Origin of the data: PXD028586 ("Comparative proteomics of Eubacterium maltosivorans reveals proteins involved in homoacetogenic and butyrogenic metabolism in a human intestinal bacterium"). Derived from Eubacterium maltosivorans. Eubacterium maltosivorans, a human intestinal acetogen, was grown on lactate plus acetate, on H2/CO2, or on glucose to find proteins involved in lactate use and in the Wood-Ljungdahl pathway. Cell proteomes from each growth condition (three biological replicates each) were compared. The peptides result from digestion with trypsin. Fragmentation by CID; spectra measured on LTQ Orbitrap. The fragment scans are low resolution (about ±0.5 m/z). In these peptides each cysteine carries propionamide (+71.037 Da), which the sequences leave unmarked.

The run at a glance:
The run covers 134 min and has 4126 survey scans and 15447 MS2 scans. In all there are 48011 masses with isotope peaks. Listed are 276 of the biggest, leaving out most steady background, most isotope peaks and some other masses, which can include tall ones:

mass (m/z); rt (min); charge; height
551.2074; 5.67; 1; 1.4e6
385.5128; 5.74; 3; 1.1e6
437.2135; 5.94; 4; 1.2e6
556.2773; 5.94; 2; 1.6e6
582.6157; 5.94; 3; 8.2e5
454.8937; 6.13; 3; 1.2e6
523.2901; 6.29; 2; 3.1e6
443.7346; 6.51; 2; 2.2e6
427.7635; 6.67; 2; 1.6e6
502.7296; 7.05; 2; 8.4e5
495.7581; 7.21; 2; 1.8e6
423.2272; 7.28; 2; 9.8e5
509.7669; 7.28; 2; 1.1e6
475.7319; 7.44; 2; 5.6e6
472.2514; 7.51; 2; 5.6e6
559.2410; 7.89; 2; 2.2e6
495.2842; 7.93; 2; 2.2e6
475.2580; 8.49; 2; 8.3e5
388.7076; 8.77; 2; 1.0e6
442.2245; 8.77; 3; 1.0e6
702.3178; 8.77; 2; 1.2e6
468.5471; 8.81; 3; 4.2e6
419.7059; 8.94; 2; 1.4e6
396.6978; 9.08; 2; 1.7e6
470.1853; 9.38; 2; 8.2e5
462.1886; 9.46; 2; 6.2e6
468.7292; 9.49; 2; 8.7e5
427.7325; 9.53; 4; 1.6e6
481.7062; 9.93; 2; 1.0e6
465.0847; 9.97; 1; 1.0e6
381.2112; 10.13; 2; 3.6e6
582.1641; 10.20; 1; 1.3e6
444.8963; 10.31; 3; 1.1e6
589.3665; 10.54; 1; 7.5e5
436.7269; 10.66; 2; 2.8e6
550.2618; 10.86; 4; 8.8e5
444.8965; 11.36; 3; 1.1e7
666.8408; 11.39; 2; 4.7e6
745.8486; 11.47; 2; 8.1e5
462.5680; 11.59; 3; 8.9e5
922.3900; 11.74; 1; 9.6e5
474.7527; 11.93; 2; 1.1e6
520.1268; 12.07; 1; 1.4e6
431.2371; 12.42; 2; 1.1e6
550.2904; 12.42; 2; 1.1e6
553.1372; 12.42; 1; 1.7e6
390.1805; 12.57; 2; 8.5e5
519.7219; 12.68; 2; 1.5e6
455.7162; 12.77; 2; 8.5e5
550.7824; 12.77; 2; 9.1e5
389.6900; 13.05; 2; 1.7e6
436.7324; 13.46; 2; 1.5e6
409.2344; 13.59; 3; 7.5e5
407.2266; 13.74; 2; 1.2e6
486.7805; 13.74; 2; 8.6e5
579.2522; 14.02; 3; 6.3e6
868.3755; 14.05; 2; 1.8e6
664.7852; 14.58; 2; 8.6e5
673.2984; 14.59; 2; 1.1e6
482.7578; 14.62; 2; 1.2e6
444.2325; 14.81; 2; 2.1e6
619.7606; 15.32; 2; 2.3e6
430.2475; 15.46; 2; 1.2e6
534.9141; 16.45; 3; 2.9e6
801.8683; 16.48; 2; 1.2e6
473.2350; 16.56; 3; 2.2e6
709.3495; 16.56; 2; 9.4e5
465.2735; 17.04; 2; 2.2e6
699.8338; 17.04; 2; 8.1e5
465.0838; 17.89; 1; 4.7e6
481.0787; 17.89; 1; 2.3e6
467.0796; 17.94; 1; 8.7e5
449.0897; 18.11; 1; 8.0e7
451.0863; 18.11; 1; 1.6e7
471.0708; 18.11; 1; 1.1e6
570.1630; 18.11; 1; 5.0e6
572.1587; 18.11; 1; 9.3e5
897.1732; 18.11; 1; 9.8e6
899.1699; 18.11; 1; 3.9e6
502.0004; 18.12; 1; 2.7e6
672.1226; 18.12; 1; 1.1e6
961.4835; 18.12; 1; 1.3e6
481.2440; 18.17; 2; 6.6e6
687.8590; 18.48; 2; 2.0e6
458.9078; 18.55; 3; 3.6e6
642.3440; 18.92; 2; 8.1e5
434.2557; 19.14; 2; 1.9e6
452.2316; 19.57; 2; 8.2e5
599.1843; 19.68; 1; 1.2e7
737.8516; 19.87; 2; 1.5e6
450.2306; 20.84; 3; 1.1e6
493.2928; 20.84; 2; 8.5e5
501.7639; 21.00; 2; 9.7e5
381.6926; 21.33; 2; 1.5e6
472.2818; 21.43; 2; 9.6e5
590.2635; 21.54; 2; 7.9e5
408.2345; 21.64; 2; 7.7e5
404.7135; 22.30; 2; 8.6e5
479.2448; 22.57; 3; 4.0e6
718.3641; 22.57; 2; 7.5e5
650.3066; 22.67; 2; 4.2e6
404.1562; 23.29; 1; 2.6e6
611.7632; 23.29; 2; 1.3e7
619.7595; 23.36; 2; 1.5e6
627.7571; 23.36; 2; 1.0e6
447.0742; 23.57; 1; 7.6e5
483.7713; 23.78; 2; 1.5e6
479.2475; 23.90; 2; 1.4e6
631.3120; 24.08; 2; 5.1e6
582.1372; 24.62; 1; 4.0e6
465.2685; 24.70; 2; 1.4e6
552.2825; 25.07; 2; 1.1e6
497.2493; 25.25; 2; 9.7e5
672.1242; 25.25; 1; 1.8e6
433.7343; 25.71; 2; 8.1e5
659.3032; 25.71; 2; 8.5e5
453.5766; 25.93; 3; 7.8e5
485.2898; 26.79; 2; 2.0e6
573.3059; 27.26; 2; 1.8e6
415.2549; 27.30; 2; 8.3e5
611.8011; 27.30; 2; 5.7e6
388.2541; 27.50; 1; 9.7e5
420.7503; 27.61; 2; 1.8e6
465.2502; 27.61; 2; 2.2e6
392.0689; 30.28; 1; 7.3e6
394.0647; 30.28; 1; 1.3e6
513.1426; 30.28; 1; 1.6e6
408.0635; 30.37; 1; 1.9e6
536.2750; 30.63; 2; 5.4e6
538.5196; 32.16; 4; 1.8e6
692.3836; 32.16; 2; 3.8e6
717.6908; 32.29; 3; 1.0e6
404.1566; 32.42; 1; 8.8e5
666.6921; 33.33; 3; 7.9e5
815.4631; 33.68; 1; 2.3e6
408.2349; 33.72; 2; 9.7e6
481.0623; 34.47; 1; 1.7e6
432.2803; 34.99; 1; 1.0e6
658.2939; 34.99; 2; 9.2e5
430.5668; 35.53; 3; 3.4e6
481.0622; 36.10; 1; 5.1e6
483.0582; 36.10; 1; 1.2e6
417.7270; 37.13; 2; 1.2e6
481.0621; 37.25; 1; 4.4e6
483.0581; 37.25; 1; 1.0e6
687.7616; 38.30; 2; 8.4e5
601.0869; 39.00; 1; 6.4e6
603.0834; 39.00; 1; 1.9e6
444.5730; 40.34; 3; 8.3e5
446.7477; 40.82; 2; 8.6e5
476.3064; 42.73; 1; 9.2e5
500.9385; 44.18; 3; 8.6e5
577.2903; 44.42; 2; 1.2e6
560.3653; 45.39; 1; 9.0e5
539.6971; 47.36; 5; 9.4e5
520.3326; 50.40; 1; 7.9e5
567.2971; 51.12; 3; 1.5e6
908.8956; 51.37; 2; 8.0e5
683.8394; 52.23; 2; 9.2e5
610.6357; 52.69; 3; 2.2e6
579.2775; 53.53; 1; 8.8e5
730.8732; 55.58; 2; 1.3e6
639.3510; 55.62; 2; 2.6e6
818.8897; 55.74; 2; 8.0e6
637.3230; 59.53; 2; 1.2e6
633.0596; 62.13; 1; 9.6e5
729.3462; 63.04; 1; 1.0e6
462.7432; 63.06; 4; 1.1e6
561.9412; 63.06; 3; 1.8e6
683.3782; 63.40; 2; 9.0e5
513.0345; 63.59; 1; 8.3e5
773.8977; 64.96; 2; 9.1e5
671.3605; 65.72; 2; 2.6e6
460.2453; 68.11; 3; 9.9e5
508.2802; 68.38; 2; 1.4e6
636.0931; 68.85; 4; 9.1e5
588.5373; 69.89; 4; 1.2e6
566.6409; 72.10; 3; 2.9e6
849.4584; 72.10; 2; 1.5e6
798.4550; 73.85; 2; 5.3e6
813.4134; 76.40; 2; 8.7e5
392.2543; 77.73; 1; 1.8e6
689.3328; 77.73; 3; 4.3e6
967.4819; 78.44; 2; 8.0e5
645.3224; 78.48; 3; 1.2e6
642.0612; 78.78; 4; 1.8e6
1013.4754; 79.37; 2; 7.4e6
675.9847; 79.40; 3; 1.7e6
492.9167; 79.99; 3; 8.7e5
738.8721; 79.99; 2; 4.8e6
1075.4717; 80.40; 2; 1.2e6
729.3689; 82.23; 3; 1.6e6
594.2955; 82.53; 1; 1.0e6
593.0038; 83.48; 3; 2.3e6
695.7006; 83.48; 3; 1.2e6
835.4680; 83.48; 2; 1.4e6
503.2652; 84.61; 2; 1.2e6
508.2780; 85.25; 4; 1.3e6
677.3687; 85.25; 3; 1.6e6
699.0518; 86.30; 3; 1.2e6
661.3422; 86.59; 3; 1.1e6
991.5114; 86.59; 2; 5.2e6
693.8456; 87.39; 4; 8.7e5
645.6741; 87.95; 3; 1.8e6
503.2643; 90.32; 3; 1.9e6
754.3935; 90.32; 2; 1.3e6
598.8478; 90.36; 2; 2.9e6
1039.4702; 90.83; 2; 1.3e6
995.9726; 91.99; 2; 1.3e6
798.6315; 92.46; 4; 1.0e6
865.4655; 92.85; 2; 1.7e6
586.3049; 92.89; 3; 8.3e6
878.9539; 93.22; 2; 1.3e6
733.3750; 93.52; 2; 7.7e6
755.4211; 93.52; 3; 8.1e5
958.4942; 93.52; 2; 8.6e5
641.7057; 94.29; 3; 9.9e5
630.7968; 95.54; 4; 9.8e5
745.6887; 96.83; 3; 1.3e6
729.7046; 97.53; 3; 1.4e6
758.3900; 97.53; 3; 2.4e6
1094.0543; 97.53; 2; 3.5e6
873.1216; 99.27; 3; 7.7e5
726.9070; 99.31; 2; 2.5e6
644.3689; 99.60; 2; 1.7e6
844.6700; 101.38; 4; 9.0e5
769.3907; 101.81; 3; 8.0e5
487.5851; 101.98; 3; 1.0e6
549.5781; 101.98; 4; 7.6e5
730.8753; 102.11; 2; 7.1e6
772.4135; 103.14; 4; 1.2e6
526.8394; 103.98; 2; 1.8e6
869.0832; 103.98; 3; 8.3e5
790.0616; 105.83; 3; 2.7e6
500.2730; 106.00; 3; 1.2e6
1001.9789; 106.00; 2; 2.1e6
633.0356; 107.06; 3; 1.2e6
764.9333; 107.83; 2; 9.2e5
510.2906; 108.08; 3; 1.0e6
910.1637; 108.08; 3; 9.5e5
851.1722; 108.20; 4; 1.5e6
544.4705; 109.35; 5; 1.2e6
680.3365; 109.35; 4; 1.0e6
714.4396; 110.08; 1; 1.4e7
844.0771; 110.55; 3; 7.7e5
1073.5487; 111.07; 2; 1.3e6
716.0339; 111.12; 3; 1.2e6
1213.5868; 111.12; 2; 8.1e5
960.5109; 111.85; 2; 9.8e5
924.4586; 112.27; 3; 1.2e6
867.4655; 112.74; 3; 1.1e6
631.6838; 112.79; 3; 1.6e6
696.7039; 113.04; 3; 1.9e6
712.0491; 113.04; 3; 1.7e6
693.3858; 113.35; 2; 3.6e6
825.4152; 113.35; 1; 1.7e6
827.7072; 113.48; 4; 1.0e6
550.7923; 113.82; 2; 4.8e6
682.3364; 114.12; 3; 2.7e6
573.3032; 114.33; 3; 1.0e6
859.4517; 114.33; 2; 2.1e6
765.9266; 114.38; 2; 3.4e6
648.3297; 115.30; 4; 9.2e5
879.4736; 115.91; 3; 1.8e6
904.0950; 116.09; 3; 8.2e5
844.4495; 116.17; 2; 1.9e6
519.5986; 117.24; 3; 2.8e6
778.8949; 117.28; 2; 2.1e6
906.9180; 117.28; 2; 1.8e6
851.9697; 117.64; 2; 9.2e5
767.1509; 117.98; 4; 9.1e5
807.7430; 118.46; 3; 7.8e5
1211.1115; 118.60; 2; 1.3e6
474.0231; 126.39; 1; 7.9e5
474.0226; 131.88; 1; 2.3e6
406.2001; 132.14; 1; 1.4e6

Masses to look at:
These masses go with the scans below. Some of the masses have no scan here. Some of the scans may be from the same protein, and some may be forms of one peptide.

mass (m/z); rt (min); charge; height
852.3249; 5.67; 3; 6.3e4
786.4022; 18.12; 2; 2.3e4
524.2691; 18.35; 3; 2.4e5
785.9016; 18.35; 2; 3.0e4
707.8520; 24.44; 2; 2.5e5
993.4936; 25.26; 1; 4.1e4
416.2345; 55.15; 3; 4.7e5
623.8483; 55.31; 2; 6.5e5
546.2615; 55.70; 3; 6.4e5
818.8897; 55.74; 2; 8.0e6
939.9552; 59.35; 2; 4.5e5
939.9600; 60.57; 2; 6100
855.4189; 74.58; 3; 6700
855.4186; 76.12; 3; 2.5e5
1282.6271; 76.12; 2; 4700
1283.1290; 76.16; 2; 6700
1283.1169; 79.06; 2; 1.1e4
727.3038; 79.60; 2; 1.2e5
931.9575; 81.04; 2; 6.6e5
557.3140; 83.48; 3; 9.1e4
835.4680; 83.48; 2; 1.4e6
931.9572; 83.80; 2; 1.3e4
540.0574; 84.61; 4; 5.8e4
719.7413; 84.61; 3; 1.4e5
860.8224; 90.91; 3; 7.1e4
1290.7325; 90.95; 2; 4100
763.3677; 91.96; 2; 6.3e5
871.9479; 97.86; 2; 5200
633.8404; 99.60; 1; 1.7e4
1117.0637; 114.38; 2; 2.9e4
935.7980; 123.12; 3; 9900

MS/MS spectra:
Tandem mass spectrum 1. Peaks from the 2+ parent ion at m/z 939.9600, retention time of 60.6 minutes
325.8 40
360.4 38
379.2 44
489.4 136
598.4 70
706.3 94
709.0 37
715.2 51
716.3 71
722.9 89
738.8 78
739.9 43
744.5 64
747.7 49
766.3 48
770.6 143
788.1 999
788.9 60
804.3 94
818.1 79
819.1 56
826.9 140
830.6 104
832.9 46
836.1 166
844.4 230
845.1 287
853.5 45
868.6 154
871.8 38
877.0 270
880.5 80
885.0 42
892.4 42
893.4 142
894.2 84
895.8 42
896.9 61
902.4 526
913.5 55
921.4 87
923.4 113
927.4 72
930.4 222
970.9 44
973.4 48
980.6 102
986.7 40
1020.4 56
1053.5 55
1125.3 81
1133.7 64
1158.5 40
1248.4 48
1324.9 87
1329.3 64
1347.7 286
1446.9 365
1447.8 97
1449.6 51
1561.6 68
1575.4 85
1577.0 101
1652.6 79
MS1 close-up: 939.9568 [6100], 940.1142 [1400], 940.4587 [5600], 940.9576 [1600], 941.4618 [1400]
Fragment matches: y8 = 893.4, y16^2 = 826.9, b6 = 598.4, b8 = 770.6, b10 = 986.7, b11 = 1133.7, b12 = 1248.4, b13 = 1347.7, b14 = 1446.9, b15^2 = 788.1, b16^2 = 845.1, b17^2 = 902.4, b9-H2O = 853.5, b14 iso1 = 1447.8
Best candidate: ILAKGDATTDM[+15.9949]DVVEIDG
Confidence: 0.99
From: PTS glucose transporter subunit IIA (CPZ25_020425, A0A4P9CF28)

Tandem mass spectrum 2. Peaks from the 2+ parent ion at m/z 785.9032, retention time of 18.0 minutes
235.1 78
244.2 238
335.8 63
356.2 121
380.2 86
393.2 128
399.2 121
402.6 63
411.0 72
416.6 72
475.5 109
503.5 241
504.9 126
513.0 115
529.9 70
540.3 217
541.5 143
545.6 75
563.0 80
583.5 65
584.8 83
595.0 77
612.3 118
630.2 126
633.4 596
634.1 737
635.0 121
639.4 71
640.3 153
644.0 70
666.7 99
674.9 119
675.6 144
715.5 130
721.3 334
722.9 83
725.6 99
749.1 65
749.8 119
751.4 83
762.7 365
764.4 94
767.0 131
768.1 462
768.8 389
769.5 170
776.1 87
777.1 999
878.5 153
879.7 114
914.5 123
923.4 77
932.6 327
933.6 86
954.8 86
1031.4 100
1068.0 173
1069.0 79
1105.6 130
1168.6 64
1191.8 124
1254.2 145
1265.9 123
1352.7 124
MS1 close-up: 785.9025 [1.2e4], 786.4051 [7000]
Fragment matches: y4 = 503.5, y6 = 675.6, y8 = 932.6, y10 = 1168.6, y11 = 1265.9, y11^2 = 633.4, b5 = 540.3, b6 = 639.4, b7 = 768.8, y8-H2O = 914.5, b8-H2O = 878.5, precursor-H2O^2 = 777.1, y8 iso1 = 933.6
Best candidate: GFTPHVEQGDTVKR
Confidence: 0.99
From: PTS glucose transporter subunit IIA (CPZ25_020425, A0A4P9CF28)

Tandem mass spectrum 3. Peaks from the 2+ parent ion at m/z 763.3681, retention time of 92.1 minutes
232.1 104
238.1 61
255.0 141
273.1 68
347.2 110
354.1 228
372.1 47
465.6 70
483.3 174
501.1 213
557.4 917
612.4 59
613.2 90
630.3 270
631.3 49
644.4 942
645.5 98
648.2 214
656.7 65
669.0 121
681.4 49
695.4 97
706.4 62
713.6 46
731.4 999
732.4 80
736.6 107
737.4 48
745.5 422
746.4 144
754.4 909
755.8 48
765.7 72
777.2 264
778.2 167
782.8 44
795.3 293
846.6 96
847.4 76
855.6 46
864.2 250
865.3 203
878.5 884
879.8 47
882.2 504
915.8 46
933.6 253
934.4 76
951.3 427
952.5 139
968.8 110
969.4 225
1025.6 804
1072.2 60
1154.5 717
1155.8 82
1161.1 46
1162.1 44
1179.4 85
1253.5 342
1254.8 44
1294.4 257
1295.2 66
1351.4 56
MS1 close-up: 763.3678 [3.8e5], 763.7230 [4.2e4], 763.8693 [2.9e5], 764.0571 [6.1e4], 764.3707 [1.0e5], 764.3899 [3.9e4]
Fragment matches: y2 = 232.1, y3 = 347.2, y5 = 557.4, y6 = 644.4, y7 = 731.4, y8 = 878.5, y9 = 1025.6, y10 = 1154.5, y11 = 1253.5, y13^2 = 706.4, b3 = 273.1, b4 = 372.1, b5 = 501.1, b6 = 648.2, b7 = 795.3, b8 = 882.2, b9 = 969.4, b11 = 1179.4, b12 = 1294.4, y12-H2O^2 = 669.0, b3-H2O = 255.0, b4-H2O = 354.1, b5-H2O = 483.3, b6-H2O = 630.3, b7-H2O = 777.2, b8-H2O = 864.2, b9-H2O = 951.3, precursor-H2O^2 = 754.4, y6 iso1 = 645.5, y7 iso1 = 732.4, b7-H2O iso1 = 778.2
Best candidate: NGTVEFFSSPIDGR
Confidence: 0.99
From: PTS glucose transporter subunit IIA (CPZ25_020425, A0A4P9CF28)

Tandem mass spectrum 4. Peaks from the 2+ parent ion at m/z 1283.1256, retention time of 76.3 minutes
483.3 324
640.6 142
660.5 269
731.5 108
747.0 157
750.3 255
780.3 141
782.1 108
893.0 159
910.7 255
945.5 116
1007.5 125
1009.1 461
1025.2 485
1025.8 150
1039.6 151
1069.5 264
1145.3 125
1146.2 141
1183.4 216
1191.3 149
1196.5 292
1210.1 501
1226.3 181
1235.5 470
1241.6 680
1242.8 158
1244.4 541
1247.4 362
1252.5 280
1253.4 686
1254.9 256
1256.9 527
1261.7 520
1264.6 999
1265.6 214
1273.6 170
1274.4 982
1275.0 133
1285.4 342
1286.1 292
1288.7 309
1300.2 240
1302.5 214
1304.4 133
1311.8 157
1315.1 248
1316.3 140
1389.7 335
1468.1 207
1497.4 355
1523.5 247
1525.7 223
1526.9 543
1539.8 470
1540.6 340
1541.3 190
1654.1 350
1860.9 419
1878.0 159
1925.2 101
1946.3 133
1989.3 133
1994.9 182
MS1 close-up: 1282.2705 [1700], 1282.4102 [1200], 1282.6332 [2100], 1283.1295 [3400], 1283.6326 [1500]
Fragment matches: y7 = 731.5, y9 = 1025.2, y11 = 1253.4, y14 = 1525.7, y23^2 = 1247.4, b8 = 782.1, b10 = 1039.6, b15 = 1539.8, y9-H2O = 1007.5, a5 = 483.3, precursor-H2O^2 = 1273.6, precursor-NH3^2 = 1274.4
Best candidate: AGERPEAAEKNGTVEFFSSPIDGR as its M+1 isotope
Confidence: 0.75
From: PTS glucose transporter subunit IIA (CPZ25_020425, A0A4P9CF28), if the peptide is right

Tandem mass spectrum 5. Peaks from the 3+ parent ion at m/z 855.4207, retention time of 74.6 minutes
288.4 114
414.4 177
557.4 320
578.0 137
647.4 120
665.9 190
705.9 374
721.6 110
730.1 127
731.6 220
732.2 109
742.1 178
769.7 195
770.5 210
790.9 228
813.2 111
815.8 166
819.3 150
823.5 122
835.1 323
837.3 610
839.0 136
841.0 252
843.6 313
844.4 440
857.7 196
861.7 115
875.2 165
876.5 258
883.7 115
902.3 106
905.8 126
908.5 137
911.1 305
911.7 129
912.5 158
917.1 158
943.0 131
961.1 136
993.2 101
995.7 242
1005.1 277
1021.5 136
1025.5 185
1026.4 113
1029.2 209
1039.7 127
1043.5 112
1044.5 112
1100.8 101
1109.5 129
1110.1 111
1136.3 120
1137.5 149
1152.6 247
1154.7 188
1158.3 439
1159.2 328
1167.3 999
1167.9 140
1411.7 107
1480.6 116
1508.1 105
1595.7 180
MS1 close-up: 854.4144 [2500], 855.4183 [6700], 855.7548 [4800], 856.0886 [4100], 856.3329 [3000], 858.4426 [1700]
Relative to scan 3, the neutral mass is about 1038.52 Da heavier. Shared peaks include scan 3's y5, y7, y9 and y10.
Fragment matches: y5 = 557.4, y7 = 731.6, y9 = 1025.5, y10 = 1154.7, y13 = 1411.7, b4 = 414.4, b10 = 1039.7, b14^2 = 705.9, b15^2 = 770.5, b16^2 = 844.4, b18^2 = 961.1, b21^2 = 1109.5, b22^2 = 1167.3, b10-H2O = 1021.5, b13-H2O^2 = 647.4, b16-H2O^2 = 835.1, b17-H2O^2 = 908.5, b19-H2O^2 = 995.7, b21-H2O^2 = 1100.8, b22-H2O^2 = 1158.3, y9 iso1 = 1026.4
Best candidate: AGERPEAAEKNGTVEFFSSPIDGR
Confidence: 0.99
From: PTS glucose transporter subunit IIA (CPZ25_020425, A0A4P9CF28)

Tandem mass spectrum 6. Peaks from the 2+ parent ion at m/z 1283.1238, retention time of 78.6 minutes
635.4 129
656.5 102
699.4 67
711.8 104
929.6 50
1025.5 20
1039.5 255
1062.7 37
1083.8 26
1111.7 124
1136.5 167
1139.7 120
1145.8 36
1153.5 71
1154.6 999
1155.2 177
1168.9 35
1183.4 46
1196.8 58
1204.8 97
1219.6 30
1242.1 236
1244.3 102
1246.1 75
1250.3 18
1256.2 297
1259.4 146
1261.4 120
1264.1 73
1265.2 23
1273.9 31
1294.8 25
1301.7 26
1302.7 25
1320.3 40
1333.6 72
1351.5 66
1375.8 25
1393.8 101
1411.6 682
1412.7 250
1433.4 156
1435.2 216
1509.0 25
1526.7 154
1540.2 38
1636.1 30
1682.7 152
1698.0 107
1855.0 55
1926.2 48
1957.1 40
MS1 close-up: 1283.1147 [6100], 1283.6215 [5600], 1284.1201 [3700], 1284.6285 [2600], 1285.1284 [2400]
Fragment matches: y9 = 1025.5, y13 = 1411.6, y14 = 1526.7, y17 = 1855.0, b10 = 1039.5, y21-H2O^2 = 1145.8, b11-H2O or y10-H2O = 1136.5, y10 or b11 = 1154.6, b14-H2O or y13-H2O = 1393.8, y13 iso1 = 1412.7
Best candidate: AGERPEAAEKN[+0.9840]GTVEFFSSPIDGR
Confidence: 0.45
Other possibilities: AGERPEAAEKNGTVEFFSSPIDGR as its M+1 isotope (prob. 0.05)
From: PTS glucose transporter subunit IIA (CPZ25_020425, A0A4P9CF28), if the peptide is right

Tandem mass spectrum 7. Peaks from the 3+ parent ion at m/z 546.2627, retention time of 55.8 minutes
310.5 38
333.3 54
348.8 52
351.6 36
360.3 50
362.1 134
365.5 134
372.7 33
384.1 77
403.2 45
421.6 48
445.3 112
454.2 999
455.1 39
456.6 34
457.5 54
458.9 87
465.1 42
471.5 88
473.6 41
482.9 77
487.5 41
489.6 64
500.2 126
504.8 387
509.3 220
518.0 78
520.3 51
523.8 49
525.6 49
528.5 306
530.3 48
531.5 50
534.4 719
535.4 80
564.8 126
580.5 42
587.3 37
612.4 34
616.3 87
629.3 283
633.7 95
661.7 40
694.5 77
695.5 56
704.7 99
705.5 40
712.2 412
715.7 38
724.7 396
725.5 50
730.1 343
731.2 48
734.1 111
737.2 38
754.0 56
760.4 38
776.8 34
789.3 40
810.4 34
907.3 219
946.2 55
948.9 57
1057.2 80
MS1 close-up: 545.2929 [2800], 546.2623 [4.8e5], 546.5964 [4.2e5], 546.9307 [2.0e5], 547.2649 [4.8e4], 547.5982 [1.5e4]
Fragment matches: y3 = 362.1, y4 = 509.3, y8 = 907.3, y8^2 = 454.2, y9^2 = 504.8, y11^2 = 633.7, y13^2 = 734.1, b5 = 500.2, b6 = 629.3, b7 = 730.1, b7^2 = 365.5, b9^2 = 471.5, b10 = 1057.2, b11^2 = 564.8, y8-H2O^2 = 445.3, b7 iso1 = 731.2
Best candidate: VASIEETPDDAFSQK
Confidence: 0.99
From: PTS glucose transporter subunit IIA (CPZ25_020425, A0A4P9CF28)

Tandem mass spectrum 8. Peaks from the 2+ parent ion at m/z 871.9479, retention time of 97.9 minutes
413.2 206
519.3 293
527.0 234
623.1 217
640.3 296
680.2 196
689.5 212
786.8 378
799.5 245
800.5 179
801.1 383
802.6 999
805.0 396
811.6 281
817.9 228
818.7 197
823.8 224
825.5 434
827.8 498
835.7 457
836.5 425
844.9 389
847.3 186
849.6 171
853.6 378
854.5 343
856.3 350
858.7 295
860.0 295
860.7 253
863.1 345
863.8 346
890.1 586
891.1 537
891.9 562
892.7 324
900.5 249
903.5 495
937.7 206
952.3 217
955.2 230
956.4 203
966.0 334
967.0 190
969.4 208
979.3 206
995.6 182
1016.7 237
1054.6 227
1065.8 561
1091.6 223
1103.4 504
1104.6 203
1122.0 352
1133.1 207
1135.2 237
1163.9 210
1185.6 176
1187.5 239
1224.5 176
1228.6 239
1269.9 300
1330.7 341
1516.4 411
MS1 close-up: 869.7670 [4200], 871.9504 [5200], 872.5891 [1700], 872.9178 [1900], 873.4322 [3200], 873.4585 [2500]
Fragment matches: y5 = 519.3, y7 = 689.5, y9 = 903.5, y10 = 1016.7, y11 = 1103.4, y13 = 1330.7, b4 = 413.2, b5 = 527.0, b6 = 640.3, b9 = 955.2, b10 = 1054.6, b12 = 1224.5, b6-NH3 = 623.1, precursor-H2O^2 = 863.1
Best candidate: PEADNLSLDVAVAEATK
Confidence: 0.99
From: PTS glucose transporter subunit IIA (CPZ25_020425, A0A4P9CF28)

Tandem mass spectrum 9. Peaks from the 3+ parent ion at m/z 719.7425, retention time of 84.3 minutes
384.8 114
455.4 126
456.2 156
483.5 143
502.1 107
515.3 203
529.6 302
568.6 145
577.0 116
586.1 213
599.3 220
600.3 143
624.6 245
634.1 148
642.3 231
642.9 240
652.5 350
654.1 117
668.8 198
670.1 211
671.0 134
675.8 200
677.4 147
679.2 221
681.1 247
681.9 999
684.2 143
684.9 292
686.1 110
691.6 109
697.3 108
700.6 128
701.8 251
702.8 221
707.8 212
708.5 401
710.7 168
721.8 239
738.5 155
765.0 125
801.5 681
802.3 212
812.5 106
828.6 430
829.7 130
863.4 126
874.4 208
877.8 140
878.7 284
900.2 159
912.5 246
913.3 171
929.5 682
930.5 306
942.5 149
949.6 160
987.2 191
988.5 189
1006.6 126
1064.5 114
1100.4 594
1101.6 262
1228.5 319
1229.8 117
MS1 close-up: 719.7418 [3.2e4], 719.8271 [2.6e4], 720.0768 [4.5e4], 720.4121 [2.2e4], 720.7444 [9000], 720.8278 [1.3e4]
Fragment matches: y5 = 515.3, y9 = 801.5, y10 = 929.5, y11^2 = 529.6, y13^2 = 642.3, y16^2 = 828.6, y17^2 = 877.8, y19^3 = 652.5, b5 = 502.1, b8 = 874.4, b9 = 987.2, b10 = 1100.4, b11 = 1228.5, b12^2 = 679.2, b18^2 = 900.2, b19^2 = 949.6, y8-NH3 = 697.3, y9 iso1 = 802.3, y10 iso1 = 930.5, b10 iso1 = 1101.6
Best candidate: DSSLVKEDLLKQSGAAGVVIK
Confidence: 0.99
From: PTS glucose transporter subunit IIA (CPZ25_020425, A0A4P9CF28)

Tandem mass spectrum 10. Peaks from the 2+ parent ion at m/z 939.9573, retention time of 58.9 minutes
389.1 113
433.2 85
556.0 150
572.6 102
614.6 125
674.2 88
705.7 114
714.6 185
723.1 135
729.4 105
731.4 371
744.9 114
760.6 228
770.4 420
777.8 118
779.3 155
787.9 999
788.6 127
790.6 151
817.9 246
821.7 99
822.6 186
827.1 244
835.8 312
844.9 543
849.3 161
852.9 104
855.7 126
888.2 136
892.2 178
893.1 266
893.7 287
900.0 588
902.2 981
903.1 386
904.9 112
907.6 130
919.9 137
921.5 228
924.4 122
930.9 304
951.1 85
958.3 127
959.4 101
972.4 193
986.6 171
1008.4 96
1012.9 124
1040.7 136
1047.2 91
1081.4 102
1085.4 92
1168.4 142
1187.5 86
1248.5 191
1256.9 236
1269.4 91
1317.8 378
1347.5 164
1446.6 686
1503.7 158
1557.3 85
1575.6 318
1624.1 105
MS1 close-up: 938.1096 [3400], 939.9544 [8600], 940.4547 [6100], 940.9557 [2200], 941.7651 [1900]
Same precursor as scan 1, but 2 min earlier. Shared peaks include that scan's b10, b12, b13, b14, b16^2, b17^2, y8 and y16^2.
Fragment matches: y4 = 433.2, y8 = 893.1, y9 = 1008.4, y16^2 = 827.1, b8 = 770.4, b10 = 986.6, b12 = 1248.5, b13 = 1347.5, b14 = 1446.6, b15 = 1575.6, b16^2 = 844.9, b17^2 = 902.2, precursor-H2O^2 = 930.9
Best candidate: ILAKGDATTDM[+15.9949]DVVEIDG
Confidence: 0.99
From: PTS glucose transporter subunit IIA (CPZ25_020425, A0A4P9CF28)

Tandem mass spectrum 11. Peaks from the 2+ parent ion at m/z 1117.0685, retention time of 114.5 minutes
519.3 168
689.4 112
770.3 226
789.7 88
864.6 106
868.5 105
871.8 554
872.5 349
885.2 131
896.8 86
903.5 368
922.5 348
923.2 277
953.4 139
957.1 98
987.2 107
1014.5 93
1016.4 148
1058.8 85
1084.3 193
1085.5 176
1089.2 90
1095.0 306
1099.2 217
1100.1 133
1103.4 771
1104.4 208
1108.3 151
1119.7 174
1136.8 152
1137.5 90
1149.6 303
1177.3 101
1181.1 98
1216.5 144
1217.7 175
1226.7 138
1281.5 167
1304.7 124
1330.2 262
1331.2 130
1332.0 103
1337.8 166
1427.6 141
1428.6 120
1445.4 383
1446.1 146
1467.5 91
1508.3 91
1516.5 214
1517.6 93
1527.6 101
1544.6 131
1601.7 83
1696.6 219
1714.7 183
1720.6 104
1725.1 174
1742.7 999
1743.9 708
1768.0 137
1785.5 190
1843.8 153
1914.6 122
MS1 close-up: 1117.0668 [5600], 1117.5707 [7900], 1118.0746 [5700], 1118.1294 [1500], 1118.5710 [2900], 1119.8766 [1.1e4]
Relative to scan 8, this peptide measures about 490.24 Da heavier. The peaks in common include that scan's y5, y9, y10 and y11. Shifted by that mass: scan 8's b10 to 1544.6 (b14 here), b12 to 1714.7 (b16 here).
Fragment matches: y5 = 519.3, y9 = 903.5, y10 = 1016.4, y11 = 1103.4, y12 = 1216.5, y15 = 1516.5, y17 = 1742.7, y17^2 = 871.8, y18 = 1843.8, y18^2 = 922.5, y19^2 = 987.2, b14 = 1544.6, b16 = 1714.7, b18 = 1914.6, b14-NH3 = 1527.6, b16-H2O = 1696.6, b7-H2O or y8-H2O = 770.3, b8-H2O or y9-H2O = 885.2, b13-H2O or y14-H2O = 1427.6, y14 or b13 = 1445.4, y11 iso1 = 1104.4, y15 iso1 = 1517.6
Best candidate: FLETPEADNLSLDVAVAEATK
Confidence: 0.99
From: PTS glucose transporter subunit IIA (CPZ25_020425, A0A4P9CF28)

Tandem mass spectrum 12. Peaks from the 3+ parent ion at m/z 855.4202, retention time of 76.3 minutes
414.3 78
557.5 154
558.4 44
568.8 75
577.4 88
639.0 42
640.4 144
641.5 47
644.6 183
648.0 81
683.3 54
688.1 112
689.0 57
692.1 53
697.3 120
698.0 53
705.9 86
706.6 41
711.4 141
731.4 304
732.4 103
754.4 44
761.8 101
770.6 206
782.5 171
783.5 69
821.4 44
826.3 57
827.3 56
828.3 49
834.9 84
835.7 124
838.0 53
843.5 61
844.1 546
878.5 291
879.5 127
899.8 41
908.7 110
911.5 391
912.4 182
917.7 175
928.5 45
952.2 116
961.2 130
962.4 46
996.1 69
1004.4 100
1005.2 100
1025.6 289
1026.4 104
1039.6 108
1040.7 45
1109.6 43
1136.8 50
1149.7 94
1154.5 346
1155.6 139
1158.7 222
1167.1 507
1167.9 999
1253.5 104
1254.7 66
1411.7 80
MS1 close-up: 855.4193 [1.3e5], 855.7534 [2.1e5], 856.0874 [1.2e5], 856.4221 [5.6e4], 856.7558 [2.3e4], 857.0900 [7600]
Same precursor as scan 5, but 2 min later. Shared peaks include scan 5's b18^2, b21^2, b22^2, y5, y7, y9, y10 and y13.
Fragment matches: y5 = 557.5, y6 = 644.6, y7 = 731.4, y8 = 878.5, y9 = 1025.6, y10 = 1154.5, y13 = 1411.7, b4 = 414.3, b6 = 640.4, b7 = 711.4, b8 = 782.5, b9 = 911.5, b10 = 1039.6, b11^2 = 577.4, b14^2 = 705.9, b15^2 = 770.6, b16^2 = 844.1, b17^2 = 917.7, b18^2 = 961.2, b19^2 = 1004.4, b21^2 = 1109.6, b22^2 = 1167.1, b16-H2O^2 = 834.9, b17-H2O^2 = 908.7, b18-H2O^2 = 952.2, y5 iso1 = 558.4, b6 iso1 = 641.5, y7 iso1 = 732.4, b8 iso1 = 783.5, y8 iso1 = 879.5, b9 iso1 = 912.4, y9 iso1 = 1026.4, b10 iso1 = 1040.7, y10 iso1 = 1155.6
Best candidate: AGERPEAAEKNGTVEFFSSPIDGR
Confidence: 0.99
From: PTS glucose transporter subunit IIA (CPZ25_020425, A0A4P9CF28)

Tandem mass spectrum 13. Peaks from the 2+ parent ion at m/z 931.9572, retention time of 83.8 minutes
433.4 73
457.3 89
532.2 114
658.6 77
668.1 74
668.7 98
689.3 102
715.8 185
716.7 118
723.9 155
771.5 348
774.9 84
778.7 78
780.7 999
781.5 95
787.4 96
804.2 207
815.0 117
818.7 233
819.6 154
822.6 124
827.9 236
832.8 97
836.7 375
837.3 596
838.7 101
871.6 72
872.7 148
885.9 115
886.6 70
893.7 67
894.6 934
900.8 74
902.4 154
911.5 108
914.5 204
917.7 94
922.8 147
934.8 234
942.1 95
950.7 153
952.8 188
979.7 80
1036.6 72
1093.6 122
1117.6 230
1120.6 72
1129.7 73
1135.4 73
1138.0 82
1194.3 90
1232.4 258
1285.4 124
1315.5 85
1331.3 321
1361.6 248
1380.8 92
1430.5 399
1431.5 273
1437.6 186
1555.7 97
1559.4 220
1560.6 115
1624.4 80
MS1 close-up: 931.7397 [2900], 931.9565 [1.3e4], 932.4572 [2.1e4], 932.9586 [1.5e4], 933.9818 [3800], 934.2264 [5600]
Compared with scan 10, the neutral mass is about 16.00 Da lighter. Shifted by that mass, divided by the ion's charge: that scan's b12 to 1232.4, b13 to 1331.3, b14 to 1430.5, b15 to 1559.4, b16^2 to 837.3.
Fragment matches: y5 = 532.2, y11 = 1194.3, y14 = 1437.6, y16^2 = 818.7, b9 = 871.6, b11 = 1117.6, b12 = 1232.4, b13 = 1331.3, b14 = 1430.5, b14^2 = 715.8, b15 = 1559.4, b15^2 = 780.7, b16^2 = 837.3, b17^2 = 894.6, precursor-H2O^2 = 922.8, b14 iso1 = 1431.5
Best candidate: ILAKGDATTDMDVVEIDG
Confidence: 0.99
From: PTS glucose transporter subunit IIA (CPZ25_020425, A0A4P9CF28)

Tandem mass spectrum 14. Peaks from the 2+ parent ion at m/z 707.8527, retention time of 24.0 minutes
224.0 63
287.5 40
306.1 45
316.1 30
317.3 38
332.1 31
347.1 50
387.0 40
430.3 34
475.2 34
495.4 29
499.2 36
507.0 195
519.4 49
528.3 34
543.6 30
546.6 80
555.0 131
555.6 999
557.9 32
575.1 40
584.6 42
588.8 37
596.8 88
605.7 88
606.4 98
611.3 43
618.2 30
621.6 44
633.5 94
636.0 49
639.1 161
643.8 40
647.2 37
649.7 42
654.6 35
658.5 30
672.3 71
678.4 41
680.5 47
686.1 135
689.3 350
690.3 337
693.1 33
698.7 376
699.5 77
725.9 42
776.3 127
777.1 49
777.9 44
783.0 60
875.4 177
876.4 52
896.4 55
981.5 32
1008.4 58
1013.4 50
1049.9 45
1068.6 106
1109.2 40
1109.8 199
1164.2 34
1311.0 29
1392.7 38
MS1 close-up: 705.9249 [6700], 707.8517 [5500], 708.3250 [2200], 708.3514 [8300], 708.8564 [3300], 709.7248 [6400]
Compared with scan 2, this peptide measures about 156.10 Da lighter. Recurring here: that scan's b6. Shifted by that mass, divided by the ion's charge: that scan's y4 to 347.1 (y3 here), y6 to 519.4 (y5 here), y8 to 776.3 (y7 here), y11^2 to 555.6 (y10^2 here).
Fragment matches: y3 = 347.1, y5 = 519.4, y6 = 647.2, y7 = 776.3, y8 = 875.4, y9^2 = 507.0, y10^2 = 555.6, y11^2 = 605.7, b3 = 306.1, b6 = 639.1, b8 = 896.4, b10 = 1068.6, y11-H2O^2 = 596.8, a6 = 611.3, precursor-H2O^2 = 698.7, y8 iso1 = 876.4
Best candidate: GFTPHVEQGDTVK
Confidence: 0.99
From: PTS glucose transporter subunit IIA (CPZ25_020425, A0A4P9CF28)

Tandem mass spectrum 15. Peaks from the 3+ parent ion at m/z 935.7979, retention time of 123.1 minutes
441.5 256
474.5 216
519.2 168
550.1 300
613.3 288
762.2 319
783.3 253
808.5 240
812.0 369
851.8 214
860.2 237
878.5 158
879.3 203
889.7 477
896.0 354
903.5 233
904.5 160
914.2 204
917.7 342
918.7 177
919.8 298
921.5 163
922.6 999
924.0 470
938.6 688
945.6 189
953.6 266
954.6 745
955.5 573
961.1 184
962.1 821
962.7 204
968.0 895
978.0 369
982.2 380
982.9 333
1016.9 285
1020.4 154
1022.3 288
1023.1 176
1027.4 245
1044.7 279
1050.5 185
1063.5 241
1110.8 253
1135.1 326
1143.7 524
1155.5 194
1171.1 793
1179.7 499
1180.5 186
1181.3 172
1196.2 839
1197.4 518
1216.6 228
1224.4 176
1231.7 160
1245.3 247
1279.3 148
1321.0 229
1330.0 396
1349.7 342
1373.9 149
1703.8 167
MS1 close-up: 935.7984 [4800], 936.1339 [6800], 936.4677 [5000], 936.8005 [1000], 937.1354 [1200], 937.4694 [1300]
Compared with scan 11, the neutral mass is about 572.25 Da heavier. Shared peaks include scan 11's y5, y9, y12 and y18^2.
Fragment matches: y5 = 519.2, y9 = 903.5, y12 = 1216.6, y18^2 = 922.6, b9 = 1063.5, b15^2 = 851.8, b22^2 = 1179.7, b25^2 = 1330.0, b8-NH3 = 945.6, b21-H2O^2 = 1135.1, b25-H2O^2 = 1321.0, y9 iso1 = 904.5
Best candidate: SNLEEFLETPEADNLSLDVAVAEATK
Confidence: 0.90
From: PTS glucose transporter subunit IIA (CPZ25_020425, A0A4P9CF28)

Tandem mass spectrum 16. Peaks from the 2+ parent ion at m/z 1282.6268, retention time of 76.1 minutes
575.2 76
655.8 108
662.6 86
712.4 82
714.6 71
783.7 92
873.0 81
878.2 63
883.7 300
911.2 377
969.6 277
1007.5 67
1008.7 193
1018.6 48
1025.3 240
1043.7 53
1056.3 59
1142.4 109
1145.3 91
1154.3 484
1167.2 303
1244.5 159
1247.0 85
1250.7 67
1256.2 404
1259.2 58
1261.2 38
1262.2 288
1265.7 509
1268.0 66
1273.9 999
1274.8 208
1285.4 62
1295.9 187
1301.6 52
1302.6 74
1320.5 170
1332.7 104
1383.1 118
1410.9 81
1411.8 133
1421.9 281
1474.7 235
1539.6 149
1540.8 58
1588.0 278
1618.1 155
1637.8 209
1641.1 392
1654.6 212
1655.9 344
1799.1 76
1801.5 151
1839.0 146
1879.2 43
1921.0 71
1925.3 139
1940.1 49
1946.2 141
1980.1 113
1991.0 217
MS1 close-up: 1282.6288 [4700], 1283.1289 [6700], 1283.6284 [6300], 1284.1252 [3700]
Same neutral mass as scan 12, in a different charge state and at about the same time. Shared peaks include scan 12's b9, b22^2, y8, y9 and y10.
Fragment matches: y8 = 878.2, y9 = 1025.3, y10 = 1154.3, y23^2 = 1247.0, b9 = 911.2, b15 = 1539.6, b22^2 = 1167.2, y9-H2O = 1007.5, precursor-H2O^2 = 1273.9
Best candidate: AGERPEAAEKNGTVEFFSSPIDGR
Confidence: 0.90
From: PTS glucose transporter subunit IIA (CPZ25_020425, A0A4P9CF28)

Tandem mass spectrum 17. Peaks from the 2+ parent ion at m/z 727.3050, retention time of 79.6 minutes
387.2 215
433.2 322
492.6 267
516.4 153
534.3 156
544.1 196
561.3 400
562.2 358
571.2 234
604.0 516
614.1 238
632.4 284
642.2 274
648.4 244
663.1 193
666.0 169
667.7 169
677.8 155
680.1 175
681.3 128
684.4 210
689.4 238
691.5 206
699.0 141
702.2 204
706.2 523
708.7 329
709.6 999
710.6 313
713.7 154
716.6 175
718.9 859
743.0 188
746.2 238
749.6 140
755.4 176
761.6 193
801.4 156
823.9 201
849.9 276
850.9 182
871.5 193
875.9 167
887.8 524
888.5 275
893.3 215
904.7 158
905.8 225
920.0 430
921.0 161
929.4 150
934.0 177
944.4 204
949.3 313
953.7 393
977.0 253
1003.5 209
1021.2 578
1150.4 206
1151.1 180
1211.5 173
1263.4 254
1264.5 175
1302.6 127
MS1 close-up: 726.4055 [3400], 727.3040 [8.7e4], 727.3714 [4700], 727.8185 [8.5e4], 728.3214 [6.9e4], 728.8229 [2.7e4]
Against scan 10, this peptide measures about 425.30 Da lighter. Shared peaks include scan 10's y4 and y8. Shifted by that mass: scan 10's b10 to 561.3 (b6 here), b14 to 1021.2 (b10 here), b15 to 1150.4 (b11 here).
Fragment matches: y4 = 433.2, y7 = 746.2, y8 = 893.3, b6 = 561.3, b10 = 1021.2, b11 = 1150.4, b12 = 1263.4, b10-H2O = 1003.5, b12 iso1 = 1264.5
Best candidate: GDATTDM[+15.9949]DVVEIDG
Confidence: 0.90
From: PTS glucose transporter subunit IIA (CPZ25_020425, A0A4P9CF28)

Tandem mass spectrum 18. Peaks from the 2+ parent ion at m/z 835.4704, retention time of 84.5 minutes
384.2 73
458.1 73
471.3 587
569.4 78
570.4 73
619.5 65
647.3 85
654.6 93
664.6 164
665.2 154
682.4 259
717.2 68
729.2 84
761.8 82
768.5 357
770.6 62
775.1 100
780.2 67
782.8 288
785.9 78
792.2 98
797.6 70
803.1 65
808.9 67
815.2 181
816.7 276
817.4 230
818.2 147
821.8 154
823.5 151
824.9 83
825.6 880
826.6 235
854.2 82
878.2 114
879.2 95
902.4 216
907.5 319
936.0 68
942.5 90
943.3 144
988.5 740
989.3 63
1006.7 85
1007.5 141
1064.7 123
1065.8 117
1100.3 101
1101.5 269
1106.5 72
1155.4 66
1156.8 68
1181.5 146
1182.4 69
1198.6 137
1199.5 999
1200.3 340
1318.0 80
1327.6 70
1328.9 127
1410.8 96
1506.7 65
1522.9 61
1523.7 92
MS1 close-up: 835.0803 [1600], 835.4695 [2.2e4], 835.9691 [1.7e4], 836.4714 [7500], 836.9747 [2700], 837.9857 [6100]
Fragment matches: y4 = 471.3, y7 = 768.5, y8 = 825.6, y9 = 988.5, y10 = 1101.5, y12 = 1328.9, b6 = 569.4, b7 = 682.4, b9 = 902.4, b11 = 1100.3, b12 = 1199.5, b14 = 1410.8, b15 = 1523.7, b15-NH3 = 1506.7, b7-NH3 or y12^2 = 665.2, b12 iso1 = 1200.3
Best candidate: GQGVQVIYGPTVPNIK
Confidence: 0.99
From: PTS glucose transporter subunit IIA (CPZ25_020425, A0A4P9CF28)

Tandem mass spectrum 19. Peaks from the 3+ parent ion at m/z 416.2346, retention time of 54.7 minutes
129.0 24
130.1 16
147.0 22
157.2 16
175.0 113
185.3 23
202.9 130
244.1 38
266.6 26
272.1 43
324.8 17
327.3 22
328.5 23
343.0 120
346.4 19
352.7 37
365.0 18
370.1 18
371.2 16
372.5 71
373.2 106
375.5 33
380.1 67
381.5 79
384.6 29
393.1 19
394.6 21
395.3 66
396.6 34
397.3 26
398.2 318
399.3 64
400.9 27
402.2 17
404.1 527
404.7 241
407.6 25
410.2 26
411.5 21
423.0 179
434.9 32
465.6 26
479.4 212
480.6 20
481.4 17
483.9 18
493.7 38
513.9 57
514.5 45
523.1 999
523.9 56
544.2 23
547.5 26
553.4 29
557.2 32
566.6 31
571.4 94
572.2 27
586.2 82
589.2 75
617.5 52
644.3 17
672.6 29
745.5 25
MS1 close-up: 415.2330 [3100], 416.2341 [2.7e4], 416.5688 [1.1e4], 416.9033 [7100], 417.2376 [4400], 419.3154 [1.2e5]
Fragment matches: y1 = 147.0, y5 = 617.5, y6 = 745.5, y7^2 = 423.0, y8^2 = 479.4, y9^2 = 523.1, b2 = 202.9, y9-H2O^3 = 343.0, b3-H2O = 272.1, a2 = 175.0, y3 or y6^2 = 373.2
Best candidate: DSSLVKEDLLK
Confidence: 0.99
From: PTS glucose transporter subunit IIA (CPZ25_020425, A0A4P9CF28)

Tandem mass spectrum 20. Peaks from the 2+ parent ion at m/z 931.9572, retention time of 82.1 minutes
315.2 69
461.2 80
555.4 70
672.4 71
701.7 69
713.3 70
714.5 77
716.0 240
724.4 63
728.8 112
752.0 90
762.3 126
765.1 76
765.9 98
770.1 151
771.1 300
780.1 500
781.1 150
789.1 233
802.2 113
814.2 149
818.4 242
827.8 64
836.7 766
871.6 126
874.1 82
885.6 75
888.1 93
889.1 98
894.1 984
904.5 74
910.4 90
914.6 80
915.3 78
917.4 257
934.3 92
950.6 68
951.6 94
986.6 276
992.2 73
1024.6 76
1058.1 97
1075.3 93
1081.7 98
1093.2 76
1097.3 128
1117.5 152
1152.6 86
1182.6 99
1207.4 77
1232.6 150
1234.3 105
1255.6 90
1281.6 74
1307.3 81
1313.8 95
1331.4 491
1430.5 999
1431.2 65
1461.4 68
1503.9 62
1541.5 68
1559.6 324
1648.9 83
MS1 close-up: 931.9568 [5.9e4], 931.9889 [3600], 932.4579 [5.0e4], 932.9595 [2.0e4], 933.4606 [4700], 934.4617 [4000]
Same precursor as scan 13, but 2 min earlier. Shared peaks include scan 13's b9, b11, b12, b13, b14, b14^2, b15 and b17^2.
Fragment matches: y9 = 992.2, y10 = 1093.2, b8 = 770.1, b9 = 871.6, b10 = 986.6, b11 = 1117.5, b12 = 1232.6, b13 = 1331.4, b14 = 1430.5, b14^2 = 716.0, b15 = 1559.6, b15^2 = 780.1, b16^2 = 836.7, b17^2 = 894.1, y10-H2O = 1075.3, b15-H2O = 1541.5
Best candidate: ILAKGDATTDMDVVEIDG
Confidence: 0.99
From: PTS glucose transporter subunit IIA (CPZ25_020425, A0A4P9CF28)

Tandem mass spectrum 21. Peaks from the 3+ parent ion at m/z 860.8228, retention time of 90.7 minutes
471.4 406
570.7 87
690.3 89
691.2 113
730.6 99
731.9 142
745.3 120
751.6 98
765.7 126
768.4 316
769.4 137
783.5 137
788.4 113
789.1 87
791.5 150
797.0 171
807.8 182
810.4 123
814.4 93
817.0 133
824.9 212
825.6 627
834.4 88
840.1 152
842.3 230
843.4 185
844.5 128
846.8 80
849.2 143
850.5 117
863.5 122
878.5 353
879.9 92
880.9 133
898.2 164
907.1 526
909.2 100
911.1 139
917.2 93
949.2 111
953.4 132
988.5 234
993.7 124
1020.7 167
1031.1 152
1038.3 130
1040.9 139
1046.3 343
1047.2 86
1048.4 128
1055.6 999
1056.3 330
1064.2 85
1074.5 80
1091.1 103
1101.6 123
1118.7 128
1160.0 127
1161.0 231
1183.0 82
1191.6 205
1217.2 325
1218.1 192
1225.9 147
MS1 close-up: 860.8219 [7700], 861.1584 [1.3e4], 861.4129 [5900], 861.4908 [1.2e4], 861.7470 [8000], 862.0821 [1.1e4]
Relative to scan 18, the neutral mass is about 910.52 Da heavier. The peaks in common include that scan's y4, y7, y8, y9 and y10.
Fragment matches: y4 = 471.4, y7 = 768.4, y8 = 825.6, y9 = 988.5, y10 = 1101.6, b9 = 783.5, b15^2 = 691.2, b17^2 = 797.0, b18^2 = 878.5, b19^2 = 907.1, b22^2 or y20^2 = 1055.6, y7 iso1 = 769.4
Best candidate: QSGAAGVVIKGQGVQVIYGPTVPNIK
Confidence: 0.99
From: PTS glucose transporter subunit IIA (CPZ25_020425, A0A4P9CF28)

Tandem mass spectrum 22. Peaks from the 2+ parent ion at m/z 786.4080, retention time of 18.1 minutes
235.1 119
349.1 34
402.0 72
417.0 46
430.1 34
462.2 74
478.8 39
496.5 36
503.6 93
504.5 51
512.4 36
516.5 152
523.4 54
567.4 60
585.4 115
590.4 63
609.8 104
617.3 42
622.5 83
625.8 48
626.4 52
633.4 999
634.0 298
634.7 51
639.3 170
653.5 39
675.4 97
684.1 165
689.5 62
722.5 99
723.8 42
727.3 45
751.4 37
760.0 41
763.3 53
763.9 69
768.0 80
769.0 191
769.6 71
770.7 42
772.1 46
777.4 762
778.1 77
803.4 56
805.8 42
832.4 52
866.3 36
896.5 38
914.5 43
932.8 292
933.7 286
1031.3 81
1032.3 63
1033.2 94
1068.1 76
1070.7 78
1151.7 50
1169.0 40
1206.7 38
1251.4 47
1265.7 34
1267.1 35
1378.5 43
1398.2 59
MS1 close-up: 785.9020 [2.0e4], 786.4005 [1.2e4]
Fragment matches: y6 = 675.4, y7 = 803.4, y9 = 1031.3, y9^2 = 516.5, y11 = 1265.7, y11^2 = 633.4, y12^2 = 684.1, b6 = 639.3, b7 = 768.0, b8 = 896.5, b12-NH3 = 1251.4, b13-H2O = 1378.5, y9 iso1 = 1032.3
Best candidate: GFTPHVEQGDTVKR as its M+1 isotope
Confidence: 0.99
From: PTS glucose transporter subunit IIA (CPZ25_020425, A0A4P9CF28)

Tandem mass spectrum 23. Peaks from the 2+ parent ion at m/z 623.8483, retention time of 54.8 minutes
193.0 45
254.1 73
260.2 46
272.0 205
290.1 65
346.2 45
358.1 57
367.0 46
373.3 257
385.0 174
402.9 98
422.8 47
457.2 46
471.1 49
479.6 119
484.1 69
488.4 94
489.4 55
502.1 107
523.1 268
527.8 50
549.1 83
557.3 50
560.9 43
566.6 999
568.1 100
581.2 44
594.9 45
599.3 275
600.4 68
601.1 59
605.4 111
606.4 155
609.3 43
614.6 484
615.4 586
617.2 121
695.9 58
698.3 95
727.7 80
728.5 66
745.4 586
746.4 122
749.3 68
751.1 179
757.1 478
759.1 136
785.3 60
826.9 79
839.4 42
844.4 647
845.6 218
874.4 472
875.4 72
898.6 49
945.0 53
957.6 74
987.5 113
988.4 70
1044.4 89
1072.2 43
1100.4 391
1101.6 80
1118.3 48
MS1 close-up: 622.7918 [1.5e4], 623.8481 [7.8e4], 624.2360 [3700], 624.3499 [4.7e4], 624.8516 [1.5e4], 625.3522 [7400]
The same neutral mass as scan 19, in a different charge state and at about the same time. Recurring here: scan 19's y5, y6, y7^2, y8^2 and y9^2.
Fragment matches: y2 = 260.2, y4 = 488.4, y5 = 617.2, y6 = 745.4, y7 = 844.4, y7^2 = 422.8, y8 = 957.6, y8^2 = 479.6, y9 = 1044.4, y9^2 = 523.1, y10^2 = 566.6, b3 = 290.1, b4 = 402.9, b5 = 502.1, b7 = 759.1, b8 = 874.4, b9 = 987.5, b10 = 1100.4, y4-NH3 = 471.1, y5-H2O = 599.3, b3-H2O = 272.0, b4-H2O = 385.0, b5-H2O = 484.1, y3 or y6^2 = 373.3, precursor-H2O^2 = 614.6, y5-H2O iso1 = 600.4, y6 iso1 = 746.4, b8 iso1 = 875.4, b9 iso1 = 988.4
Best candidate: DSSLVKEDLLK
Confidence: 0.99
From: PTS glucose transporter subunit IIA (CPZ25_020425, A0A4P9CF28)

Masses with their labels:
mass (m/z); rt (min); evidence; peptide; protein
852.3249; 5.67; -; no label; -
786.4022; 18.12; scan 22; GFTPHVEQGDTVKR as its M+1 isotope; PTS glucose transporter subunit IIA (A0A4P9CF28)
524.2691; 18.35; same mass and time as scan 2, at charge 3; GFTPHVEQGDTVKR; PTS glucose transporter subunit IIA (A0A4P9CF28)
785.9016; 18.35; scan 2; GFTPHVEQGDTVKR; PTS glucose transporter subunit IIA (A0A4P9CF28)
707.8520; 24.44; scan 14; GFTPHVEQGDTVK; PTS glucose transporter subunit IIA (A0A4P9CF28)
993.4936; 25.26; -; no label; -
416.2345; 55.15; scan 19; DSSLVKEDLLK; PTS glucose transporter subunit IIA (A0A4P9CF28)
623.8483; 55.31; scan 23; DSSLVKEDLLK; PTS glucose transporter subunit IIA (A0A4P9CF28)
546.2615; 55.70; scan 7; VASIEETPDDAFSQK; PTS glucose transporter subunit IIA (A0A4P9CF28)
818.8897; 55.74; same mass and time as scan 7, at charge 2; VASIEETPDDAFSQK; PTS glucose transporter subunit IIA (A0A4P9CF28)
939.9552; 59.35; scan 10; ILAKGDATTDM[+15.9949]DVVEIDG; PTS glucose transporter subunit IIA (A0A4P9CF28)
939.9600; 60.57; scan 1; ILAKGDATTDM[+15.9949]DVVEIDG; PTS glucose transporter subunit IIA (A0A4P9CF28)
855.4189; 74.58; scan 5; AGERPEAAEKNGTVEFFSSPIDGR; PTS glucose transporter subunit IIA (A0A4P9CF28)
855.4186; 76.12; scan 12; AGERPEAAEKNGTVEFFSSPIDGR; PTS glucose transporter subunit IIA (A0A4P9CF28)
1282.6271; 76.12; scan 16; AGERPEAAEKNGTVEFFSSPIDGR; PTS glucose transporter subunit IIA (A0A4P9CF28)
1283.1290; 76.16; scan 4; AGERPEAAEKNGTVEFFSSPIDGR as its M+1 isotope (uncertain); PTS glucose transporter subunit IIA (A0A4P9CF28), if the peptide is right
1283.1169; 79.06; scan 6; AGERPEAAEKN[+0.9840]GTVEFFSSPIDGR (only a guess); PTS glucose transporter subunit IIA (A0A4P9CF28), if the peptide is right
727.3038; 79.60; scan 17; GDATTDM[+15.9949]DVVEIDG; PTS glucose transporter subunit IIA (A0A4P9CF28)
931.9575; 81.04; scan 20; ILAKGDATTDMDVVEIDG; PTS glucose transporter subunit IIA (A0A4P9CF28)
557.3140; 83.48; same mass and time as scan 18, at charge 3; GQGVQVIYGPTVPNIK; PTS glucose transporter subunit IIA (A0A4P9CF28)
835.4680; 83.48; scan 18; GQGVQVIYGPTVPNIK; PTS glucose transporter subunit IIA (A0A4P9CF28)
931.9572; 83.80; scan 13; ILAKGDATTDMDVVEIDG; PTS glucose transporter subunit IIA (A0A4P9CF28)
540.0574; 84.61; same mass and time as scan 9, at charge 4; DSSLVKEDLLKQSGAAGVVIK; PTS glucose transporter subunit IIA (A0A4P9CF28)
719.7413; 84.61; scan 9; DSSLVKEDLLKQSGAAGVVIK; PTS glucose transporter subunit IIA (A0A4P9CF28)
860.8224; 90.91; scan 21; QSGAAGVVIKGQGVQVIYGPTVPNIK; PTS glucose transporter subunit IIA (A0A4P9CF28)
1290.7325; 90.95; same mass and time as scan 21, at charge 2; QSGAAGVVIKGQGVQVIYGPTVPNIK; PTS glucose transporter subunit IIA (A0A4P9CF28)
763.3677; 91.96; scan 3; NGTVEFFSSPIDGR; PTS glucose transporter subunit IIA (A0A4P9CF28)
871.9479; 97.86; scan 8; PEADNLSLDVAVAEATK; PTS glucose transporter subunit IIA (A0A4P9CF28)
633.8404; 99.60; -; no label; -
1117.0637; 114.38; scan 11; FLETPEADNLSLDVAVAEATK; PTS glucose transporter subunit IIA (A0A4P9CF28)
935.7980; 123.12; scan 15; SNLEEFLETPEADNLSLDVAVAEATK; PTS glucose transporter subunit IIA (A0A4P9CF28)

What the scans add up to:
- Scans 1, 2, 3, 5, 7, 8, 9, 10, 11, 12, 13, 14, 15, 16, 17, 18, 19, 20, 21, 22 and 23: 14 peptides of PTS glucose transporter subunit IIA (CPZ25_020425, A0A4P9CF28). These scans cover residues 518-619, 677-690 and 726-743 of its 743 residues. Scans 4 and 6 may belong here too.